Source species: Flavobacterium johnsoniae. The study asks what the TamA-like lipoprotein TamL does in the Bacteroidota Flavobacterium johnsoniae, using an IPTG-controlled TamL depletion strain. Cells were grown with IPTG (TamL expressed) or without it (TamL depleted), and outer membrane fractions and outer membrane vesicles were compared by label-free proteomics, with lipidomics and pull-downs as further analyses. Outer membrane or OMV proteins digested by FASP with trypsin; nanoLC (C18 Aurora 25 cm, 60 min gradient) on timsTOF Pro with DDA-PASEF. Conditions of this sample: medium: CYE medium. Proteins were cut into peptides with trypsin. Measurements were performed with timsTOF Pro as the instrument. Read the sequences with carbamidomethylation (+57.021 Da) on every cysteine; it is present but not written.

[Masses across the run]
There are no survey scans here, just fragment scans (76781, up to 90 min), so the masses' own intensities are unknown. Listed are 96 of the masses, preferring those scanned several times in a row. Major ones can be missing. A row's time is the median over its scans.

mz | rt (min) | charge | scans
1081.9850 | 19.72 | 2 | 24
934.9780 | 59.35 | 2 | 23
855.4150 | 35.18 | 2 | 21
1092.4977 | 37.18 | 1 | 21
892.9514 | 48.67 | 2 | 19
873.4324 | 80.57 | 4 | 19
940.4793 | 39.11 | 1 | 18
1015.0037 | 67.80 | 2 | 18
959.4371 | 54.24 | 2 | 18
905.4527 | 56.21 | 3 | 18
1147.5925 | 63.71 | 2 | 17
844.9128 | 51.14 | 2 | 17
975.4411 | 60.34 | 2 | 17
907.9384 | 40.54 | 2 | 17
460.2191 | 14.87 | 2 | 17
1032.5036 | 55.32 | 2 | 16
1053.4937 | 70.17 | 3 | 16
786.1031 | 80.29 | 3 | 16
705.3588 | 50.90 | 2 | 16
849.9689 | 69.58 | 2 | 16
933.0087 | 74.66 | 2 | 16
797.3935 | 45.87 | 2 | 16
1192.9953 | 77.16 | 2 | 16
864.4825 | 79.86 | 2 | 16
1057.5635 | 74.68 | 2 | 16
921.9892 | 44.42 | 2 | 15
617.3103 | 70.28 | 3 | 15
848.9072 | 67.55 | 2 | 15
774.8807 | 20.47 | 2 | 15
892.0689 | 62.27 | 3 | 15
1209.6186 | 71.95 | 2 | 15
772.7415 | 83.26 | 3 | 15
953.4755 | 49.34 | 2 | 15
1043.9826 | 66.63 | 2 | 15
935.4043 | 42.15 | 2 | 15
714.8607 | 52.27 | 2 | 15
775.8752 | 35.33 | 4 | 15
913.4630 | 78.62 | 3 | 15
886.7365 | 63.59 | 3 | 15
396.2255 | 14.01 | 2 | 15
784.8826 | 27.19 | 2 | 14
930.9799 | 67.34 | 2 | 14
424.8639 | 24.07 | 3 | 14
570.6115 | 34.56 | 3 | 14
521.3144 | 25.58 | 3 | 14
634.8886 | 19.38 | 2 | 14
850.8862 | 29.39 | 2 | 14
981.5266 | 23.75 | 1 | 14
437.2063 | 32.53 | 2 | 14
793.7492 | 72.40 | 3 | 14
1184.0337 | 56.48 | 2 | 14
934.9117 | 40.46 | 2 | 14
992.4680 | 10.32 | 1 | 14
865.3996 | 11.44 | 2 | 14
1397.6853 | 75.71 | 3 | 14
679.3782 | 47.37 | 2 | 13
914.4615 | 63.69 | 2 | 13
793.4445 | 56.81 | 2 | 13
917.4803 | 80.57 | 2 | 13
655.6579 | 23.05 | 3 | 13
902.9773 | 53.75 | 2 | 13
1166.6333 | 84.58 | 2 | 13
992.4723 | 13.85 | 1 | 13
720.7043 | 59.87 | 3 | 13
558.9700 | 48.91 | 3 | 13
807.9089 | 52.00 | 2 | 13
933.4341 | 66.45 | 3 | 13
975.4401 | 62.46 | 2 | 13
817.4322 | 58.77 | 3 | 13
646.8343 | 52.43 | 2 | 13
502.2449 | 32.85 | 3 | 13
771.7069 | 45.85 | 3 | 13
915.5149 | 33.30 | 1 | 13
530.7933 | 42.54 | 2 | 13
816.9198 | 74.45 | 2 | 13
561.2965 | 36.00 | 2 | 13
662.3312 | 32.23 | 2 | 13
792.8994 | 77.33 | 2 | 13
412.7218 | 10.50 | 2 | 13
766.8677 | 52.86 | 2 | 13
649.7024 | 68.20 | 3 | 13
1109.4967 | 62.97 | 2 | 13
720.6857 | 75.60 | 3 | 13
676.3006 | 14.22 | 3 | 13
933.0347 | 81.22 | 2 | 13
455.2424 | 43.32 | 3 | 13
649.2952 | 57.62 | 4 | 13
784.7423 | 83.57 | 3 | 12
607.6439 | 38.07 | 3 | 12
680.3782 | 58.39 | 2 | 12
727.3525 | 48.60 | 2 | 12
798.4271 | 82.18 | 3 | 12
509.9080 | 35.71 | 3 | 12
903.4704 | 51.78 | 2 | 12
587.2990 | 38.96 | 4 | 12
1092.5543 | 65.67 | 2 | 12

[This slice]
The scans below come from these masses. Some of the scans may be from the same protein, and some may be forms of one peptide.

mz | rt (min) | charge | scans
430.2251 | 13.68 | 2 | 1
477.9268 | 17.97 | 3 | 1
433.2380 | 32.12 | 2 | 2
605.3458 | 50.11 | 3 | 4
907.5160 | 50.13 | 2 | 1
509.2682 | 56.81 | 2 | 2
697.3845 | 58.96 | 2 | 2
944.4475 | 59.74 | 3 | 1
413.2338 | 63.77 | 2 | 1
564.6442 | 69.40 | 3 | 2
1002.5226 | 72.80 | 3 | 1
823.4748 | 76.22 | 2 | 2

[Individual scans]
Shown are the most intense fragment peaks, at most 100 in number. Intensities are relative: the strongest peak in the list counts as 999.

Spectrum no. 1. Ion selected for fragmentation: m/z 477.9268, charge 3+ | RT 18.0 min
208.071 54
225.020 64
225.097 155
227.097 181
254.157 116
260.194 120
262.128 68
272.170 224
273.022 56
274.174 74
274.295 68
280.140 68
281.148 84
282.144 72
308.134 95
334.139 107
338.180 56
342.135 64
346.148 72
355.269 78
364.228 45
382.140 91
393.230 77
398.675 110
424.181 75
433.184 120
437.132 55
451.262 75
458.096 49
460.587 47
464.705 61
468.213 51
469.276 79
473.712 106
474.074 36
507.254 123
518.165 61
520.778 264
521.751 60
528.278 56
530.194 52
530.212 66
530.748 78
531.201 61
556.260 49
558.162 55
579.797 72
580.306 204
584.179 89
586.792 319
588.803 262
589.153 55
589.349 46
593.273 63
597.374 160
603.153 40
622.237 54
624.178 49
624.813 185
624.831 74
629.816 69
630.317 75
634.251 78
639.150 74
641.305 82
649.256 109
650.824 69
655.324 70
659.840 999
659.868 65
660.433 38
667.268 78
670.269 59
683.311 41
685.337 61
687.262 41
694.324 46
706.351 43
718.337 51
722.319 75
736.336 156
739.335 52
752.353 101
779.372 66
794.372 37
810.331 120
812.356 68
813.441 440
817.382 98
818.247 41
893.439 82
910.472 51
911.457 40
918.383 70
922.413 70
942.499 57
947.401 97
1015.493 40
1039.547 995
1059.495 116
Potential peptides:
1. IAAHPESESHILK, probability 99%
Source protein: Quinolinate synthase (nadA, A5FCK1)
Peaks accounted for:
  260.194 y2
  597.374 y5
  813.441 y7
  942.499 y8
  1039.547 y9
  588.803 y10++
  659.840 y12++
  393.230 b4
  706.351 b7
  922.413 b9
  1059.495 b10
  586.792 b11++
  355.269 y3-H2O
  579.797 y10-H2O++
  650.824 y12-H2O++
  817.382 b8-H2O
  280.140 int AAH
  338.180 int SHI
  530.212 int PESES
  667.268 int PESESH

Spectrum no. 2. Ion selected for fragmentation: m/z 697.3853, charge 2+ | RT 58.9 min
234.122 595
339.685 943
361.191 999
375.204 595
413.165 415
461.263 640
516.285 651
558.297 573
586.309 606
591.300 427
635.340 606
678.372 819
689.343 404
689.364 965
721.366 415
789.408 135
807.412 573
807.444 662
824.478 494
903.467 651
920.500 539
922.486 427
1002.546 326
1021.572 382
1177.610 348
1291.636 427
Potential peptides:
1. LNFVLENNFKR, probability 90%
Source protein: Asparagine--tRNA ligase (asnC, A5FME6)
Peaks accounted for:
  678.372 y5
  339.685 y5++
  807.412 y6
  920.500 y7
  375.204 b3
  789.408 y6-H2O
  903.467 y7-NH3
  1002.546 y8-NH3
  361.191 int NFV

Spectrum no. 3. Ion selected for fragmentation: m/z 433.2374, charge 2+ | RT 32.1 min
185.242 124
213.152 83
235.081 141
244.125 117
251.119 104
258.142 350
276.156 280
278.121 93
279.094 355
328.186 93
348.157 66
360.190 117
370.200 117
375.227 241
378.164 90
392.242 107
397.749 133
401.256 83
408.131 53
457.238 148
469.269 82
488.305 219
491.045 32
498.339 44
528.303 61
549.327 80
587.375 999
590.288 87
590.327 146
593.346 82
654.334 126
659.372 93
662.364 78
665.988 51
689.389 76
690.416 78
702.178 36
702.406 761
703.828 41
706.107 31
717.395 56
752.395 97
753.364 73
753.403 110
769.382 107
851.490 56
Potential peptides:
1. YDVLVEK, probability 99%
Source protein: Asparagine--tRNA ligase (asnC, A5FME6)
Peaks accounted for:
  276.156 y2
  375.227 y3
  488.305 y4
  587.375 y5
  702.406 y6
  279.094 b2
  378.164 b3
  590.327 b5
  258.142 y2-H2O
  328.186 int DVL

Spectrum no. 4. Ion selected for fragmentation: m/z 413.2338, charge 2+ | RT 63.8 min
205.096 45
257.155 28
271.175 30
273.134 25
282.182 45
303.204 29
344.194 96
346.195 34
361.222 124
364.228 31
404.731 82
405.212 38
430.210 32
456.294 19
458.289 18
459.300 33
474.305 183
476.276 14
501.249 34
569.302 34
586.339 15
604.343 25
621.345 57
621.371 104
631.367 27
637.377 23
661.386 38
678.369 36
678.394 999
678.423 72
Potential peptides:
1. FGFLSVR, probability 99%
Source protein: 3-oxoacyl-[acyl-carrier-protein] synthase-3 (SAMN05444388_101847, A0A1M6PZH4)
Peaks accounted for:
  361.222 y3
  474.305 y4
  621.371 y5
  678.394 y6
  205.096 b2
  344.194 y3-NH3
  456.294 y4-H2O
  604.343 y5-NH3
  405.212 int GFLS

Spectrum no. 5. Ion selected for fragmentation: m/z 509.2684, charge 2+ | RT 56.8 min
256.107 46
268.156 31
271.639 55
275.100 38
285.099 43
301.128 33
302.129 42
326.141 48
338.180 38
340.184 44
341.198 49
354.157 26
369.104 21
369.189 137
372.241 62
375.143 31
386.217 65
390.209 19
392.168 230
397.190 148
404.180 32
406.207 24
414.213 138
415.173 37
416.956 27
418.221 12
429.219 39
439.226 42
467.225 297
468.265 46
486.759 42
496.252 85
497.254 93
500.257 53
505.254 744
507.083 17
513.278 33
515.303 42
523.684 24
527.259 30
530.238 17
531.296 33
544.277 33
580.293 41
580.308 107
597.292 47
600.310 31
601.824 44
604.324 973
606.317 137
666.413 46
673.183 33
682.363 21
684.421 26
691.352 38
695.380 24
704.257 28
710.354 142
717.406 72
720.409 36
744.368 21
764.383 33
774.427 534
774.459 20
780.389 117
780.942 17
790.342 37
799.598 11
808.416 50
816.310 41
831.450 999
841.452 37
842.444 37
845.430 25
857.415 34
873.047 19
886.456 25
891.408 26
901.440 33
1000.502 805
Potential peptides:
1. WGGLVICGR, probability 99%
Source protein: Hypothetical lipoprotein (Fjoh_0546, A5FMJ3)
Peaks accounted for:
  392.168 y3
  505.254 y4
  604.324 y5
  717.406 y6
  774.427 y7
  831.450 y8
  301.128 b3
  414.213 b4
  513.278 b5
  375.143 y3-NH3
  386.217 a4
  500.257 precursor-H2O++

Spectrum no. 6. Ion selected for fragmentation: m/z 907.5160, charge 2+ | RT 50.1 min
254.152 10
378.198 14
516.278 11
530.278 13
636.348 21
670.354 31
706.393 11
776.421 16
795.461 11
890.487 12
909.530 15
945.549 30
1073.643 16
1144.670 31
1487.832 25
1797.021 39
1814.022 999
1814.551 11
Potential peptides:
1. INVNGTAAKPVIMTASVK, probability 90%
Source protein: Hypothetical lipoprotein (Fjoh_0546, A5FMJ3)
Peaks accounted for:
  636.348 y6
  945.549 y9
  1073.643 y10
  1144.670 y11
  1487.832 y15
  670.354 b7
  776.421 b16-NH3++
  1814.022 precursor

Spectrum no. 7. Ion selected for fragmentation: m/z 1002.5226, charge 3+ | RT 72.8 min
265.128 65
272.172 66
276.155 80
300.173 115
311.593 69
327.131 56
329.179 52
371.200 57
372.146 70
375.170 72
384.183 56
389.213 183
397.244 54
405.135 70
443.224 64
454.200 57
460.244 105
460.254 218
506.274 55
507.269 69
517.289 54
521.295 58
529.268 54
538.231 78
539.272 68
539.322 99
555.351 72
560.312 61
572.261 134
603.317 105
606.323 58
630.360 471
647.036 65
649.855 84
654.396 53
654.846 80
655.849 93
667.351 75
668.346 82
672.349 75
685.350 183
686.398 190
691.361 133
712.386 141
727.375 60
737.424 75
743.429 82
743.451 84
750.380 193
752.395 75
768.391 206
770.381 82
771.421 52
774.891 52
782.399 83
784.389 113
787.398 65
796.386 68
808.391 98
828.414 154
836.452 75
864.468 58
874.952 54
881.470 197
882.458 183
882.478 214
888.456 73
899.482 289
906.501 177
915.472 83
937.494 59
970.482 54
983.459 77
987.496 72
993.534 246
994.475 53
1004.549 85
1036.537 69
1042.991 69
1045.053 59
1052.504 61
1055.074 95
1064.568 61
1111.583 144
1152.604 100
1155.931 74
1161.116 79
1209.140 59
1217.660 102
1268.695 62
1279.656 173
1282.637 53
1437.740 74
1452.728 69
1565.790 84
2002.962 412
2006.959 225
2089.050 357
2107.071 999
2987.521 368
Potential peptides:
1. VENGATLTIPAGTTIEGTGGTASYIAVAQGGK, probability 90%
Source protein: Hypothetical lipoprotein (Fjoh_0546, A5FMJ3)
Peaks accounted for:
  389.213 y4
  460.254 y5
  630.360 y7
  743.451 y8
  906.501 y9
  993.534 y10
  1064.568 y11
  1279.656 y14
  1437.740 y16
  2107.071 y23
  1161.116 y25++
  1217.660 y26++
  572.261 b6
  685.350 b7
  899.482 b9
  443.224 y5-NH3
  603.317 y13-NH3++
  774.891 y17-H2O++
  2089.050 y23-H2O
  1152.604 y25-NH3++
  1209.140 y26-NH3++
  454.200 b5-NH3
  667.351 b7-H2O
  768.391 b8-H2O
  881.470 b9-H2O
  882.458 b9-NH3
  882.478 b9-H2O iso1

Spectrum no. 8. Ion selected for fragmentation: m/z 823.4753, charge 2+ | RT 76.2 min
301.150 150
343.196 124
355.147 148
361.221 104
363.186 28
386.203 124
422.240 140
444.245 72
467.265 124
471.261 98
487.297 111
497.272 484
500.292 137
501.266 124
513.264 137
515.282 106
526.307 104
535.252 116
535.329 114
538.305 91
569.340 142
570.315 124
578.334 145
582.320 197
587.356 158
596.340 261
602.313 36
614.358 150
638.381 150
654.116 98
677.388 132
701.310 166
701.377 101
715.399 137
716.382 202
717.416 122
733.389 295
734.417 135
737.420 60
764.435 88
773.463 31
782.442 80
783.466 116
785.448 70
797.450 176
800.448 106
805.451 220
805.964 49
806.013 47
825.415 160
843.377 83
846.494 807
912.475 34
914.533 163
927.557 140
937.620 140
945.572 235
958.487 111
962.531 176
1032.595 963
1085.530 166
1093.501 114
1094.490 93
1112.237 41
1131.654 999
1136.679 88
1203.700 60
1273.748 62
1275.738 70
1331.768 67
Potential peptides:
1. ITTGAAVSVIGTLVESK, probability 90%
Source protein: Asparagine--tRNA ligase (asnC, A5FME6)
Peaks accounted for:
  363.186 y3
  846.494 y8
  945.572 y9
  1032.595 y10
  1131.654 y11
  1273.748 y13
  444.245 b5
  515.282 b6
  614.358 b7
  701.377 b8
  800.448 b9
  715.399 y7-H2O
  716.382 y7-NH3
  927.557 y9-H2O
  497.272 b6-H2O
  596.340 b7-H2O
  782.442 b9-H2O
  301.150 int TGAA

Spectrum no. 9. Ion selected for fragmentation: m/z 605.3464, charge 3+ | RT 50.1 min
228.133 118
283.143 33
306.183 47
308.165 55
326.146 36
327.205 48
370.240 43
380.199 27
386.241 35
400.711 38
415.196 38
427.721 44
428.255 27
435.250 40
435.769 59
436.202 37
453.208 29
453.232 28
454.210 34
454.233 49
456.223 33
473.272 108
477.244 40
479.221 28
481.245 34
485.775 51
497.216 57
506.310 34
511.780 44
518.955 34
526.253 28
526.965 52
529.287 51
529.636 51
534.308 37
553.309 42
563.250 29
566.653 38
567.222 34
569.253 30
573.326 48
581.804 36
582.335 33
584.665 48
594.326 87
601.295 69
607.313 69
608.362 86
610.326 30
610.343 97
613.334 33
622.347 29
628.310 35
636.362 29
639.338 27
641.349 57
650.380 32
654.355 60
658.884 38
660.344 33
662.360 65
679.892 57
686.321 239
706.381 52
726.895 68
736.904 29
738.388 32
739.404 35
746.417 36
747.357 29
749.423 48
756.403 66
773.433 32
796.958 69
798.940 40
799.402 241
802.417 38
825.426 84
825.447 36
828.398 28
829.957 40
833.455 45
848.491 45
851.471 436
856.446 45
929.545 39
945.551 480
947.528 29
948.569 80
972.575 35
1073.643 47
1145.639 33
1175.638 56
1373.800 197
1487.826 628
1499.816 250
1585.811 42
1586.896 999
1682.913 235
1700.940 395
The same neutral mass as scan 6, in a different charge state and at about the same time. Recurring here: scan 6's y9, y10 and y15.
Potential peptides:
1. INVNGTAAKPVIMTASVK, probability 99%
Source protein: Hypothetical lipoprotein (Fjoh_0546, A5FMJ3)
Peaks accounted for:
  749.423 y7
  848.491 y8
  945.551 y9
  473.272 y9++
  1073.643 y10
  608.362 y12++
  658.884 y13++
  1373.800 y14
  1487.826 y15
  1586.896 y16
  529.636 y16+++
  1700.940 y17
  228.133 b2
  327.205 b3
  435.250 b9++
  386.241 y4-H2O
  650.380 y13-NH3++
  1682.913 y17-H2O
  481.245 b5-NH3
  851.471 b9-H2O
  825.447 b17-H2O++

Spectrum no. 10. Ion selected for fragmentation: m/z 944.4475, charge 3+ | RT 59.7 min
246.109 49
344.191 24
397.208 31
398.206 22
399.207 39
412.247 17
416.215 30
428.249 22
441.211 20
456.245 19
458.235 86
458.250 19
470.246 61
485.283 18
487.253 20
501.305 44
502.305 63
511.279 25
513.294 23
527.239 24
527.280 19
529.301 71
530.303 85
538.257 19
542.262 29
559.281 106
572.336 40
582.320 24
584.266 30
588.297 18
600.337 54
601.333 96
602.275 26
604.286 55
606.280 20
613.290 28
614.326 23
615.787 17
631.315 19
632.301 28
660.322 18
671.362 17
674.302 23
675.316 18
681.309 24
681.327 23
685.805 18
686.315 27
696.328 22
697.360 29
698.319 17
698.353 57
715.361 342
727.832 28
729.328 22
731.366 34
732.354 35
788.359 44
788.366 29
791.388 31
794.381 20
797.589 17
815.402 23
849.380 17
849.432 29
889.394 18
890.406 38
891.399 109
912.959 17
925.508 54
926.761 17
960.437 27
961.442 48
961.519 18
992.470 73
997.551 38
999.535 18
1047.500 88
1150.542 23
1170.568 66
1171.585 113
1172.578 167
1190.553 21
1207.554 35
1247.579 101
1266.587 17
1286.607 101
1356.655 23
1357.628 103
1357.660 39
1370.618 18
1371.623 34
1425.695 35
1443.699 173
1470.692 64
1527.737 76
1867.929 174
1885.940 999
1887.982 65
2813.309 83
Potential peptides:
1. VSGGASTATSEVAELTYGGTNSADNSGSIK, probability 90%
Source protein: Hypothetical lipoprotein (Fjoh_0546, A5FMJ3)
Peaks accounted for:
  791.388 y8
  992.470 y10
  1150.542 y12
  1207.554 y13
  604.286 y13++
  1370.618 y14
  685.805 y14++
  631.315 b8
  732.354 b9
  1047.500 b12
  1247.579 b14
  588.297 y6-NH3
  538.257 y11-H2O++
  727.832 y15-NH3++
  1357.628 y29-H2O++
  441.211 b6-H2O
  542.262 b7-H2O
  613.290 b8-H2O
  1443.699 b16-H2O
Probably mixed in: TSGLGIADPIATNDTPEGR (2+, m/z 942.97): b3 246.109, b5 416.215, y4 458.235, b6 529.301, y5 559.281, b7 600.337, b8 715.361, y7 788.359, b10 925.508, y9 960.437

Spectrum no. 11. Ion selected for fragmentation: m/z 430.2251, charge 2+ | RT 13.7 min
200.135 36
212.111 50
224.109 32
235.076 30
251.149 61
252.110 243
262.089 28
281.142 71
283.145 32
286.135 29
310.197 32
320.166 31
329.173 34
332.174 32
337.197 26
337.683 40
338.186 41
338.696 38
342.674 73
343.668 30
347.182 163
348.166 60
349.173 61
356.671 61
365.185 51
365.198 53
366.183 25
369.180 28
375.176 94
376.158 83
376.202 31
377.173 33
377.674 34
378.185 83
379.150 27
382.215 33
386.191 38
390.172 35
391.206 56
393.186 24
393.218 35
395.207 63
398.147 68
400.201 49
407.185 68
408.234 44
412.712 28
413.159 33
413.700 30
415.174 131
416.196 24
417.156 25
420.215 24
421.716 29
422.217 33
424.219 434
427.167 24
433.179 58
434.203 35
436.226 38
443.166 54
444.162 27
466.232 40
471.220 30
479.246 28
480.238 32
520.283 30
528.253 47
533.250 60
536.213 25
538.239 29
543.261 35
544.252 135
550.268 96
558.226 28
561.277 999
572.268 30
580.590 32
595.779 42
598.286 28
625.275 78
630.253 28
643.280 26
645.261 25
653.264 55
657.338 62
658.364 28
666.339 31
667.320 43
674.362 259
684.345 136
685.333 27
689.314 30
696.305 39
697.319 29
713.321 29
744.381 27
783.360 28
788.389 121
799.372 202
Potential peptides: unidentified

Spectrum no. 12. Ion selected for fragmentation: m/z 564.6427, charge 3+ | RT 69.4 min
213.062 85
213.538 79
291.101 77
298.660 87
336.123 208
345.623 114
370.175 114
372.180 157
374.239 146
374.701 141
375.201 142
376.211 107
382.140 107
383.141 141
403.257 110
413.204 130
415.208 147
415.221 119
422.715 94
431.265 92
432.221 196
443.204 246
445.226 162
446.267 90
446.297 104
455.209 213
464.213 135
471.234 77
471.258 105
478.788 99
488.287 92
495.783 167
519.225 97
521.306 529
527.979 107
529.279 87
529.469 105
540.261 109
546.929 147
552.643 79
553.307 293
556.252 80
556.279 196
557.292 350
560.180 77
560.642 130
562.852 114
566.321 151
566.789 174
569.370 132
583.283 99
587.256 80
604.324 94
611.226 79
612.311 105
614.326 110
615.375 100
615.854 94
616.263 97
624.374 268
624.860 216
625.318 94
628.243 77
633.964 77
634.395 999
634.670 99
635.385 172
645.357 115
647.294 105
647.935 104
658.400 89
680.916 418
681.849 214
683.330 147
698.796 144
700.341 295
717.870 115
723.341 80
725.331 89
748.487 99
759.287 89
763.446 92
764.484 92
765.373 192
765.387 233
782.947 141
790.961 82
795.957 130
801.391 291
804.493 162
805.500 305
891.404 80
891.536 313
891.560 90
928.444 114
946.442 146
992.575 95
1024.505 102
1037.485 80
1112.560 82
Potential peptides:
1. AAHYIGSTSGIINFIK, probability 99%
Source protein: Quinolinate synthase (nadA, A5FCK1)
Peaks accounted for:
  521.306 y4
  634.395 y5
  374.239 y6++
  804.493 y7
  891.536 y8
  446.267 y8++
  992.575 y9
  443.204 b4
  556.279 b5
  700.341 b7
  801.391 b8
  488.287 y9-NH3++
  464.213 b10-H2O++
  415.208 a4
  375.201 int INF
  471.234 int HYIG

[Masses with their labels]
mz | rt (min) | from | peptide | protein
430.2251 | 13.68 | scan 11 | unknown | -
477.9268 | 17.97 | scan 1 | IAAHPESESHILK | nadA
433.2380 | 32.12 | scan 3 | YDVLVEK | asnC
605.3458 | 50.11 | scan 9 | INVNGTAAKPVIMTASVK | Hypothetical lipoprotein (A5FMJ3)
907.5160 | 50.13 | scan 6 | INVNGTAAKPVIMTASVK | Hypothetical lipoprotein (A5FMJ3)
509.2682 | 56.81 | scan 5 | WGGLVICGR | Hypothetical lipoprotein (A5FMJ3)
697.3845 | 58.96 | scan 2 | LNFVLENNFKR | asnC
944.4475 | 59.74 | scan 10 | VSGGASTATSEVAELTYGGTNSADNSGSIK | Hypothetical lipoprotein (A5FMJ3)
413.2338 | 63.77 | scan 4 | FGFLSVR | 3-oxoacyl-[acyl-carrier-protein] synthase-3 (A0A1M6PZH4)
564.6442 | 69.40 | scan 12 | AAHYIGSTSGIINFIK | nadA
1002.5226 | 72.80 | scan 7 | VENGATLTIPAGTTIEGTGGTASYIAVAQGGK | Hypothetical lipoprotein (A5FMJ3)
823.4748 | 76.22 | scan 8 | ITTGAAVSVIGTLVESK | asnC

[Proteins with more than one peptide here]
- Scans 1 and 12: 2 peptides of Quinolinate synthase (nadA, A5FCK1). These scans cover residues 195-223 of its 310 residues.
- Scans 2, 3 and 8: 3 peptides of Asparagine--tRNA ligase (asnC, A5FME6). These scans cover residues 62-78, 306-316 and 415-421 of its 481 residues.
- Scans 5, 6, 7, 9 and 10: 4 peptides of Hypothetical lipoprotein (Fjoh_0546, A5FMJ3). These scans cover residues 67-116, 121-129 and 135-164 of its 392 residues.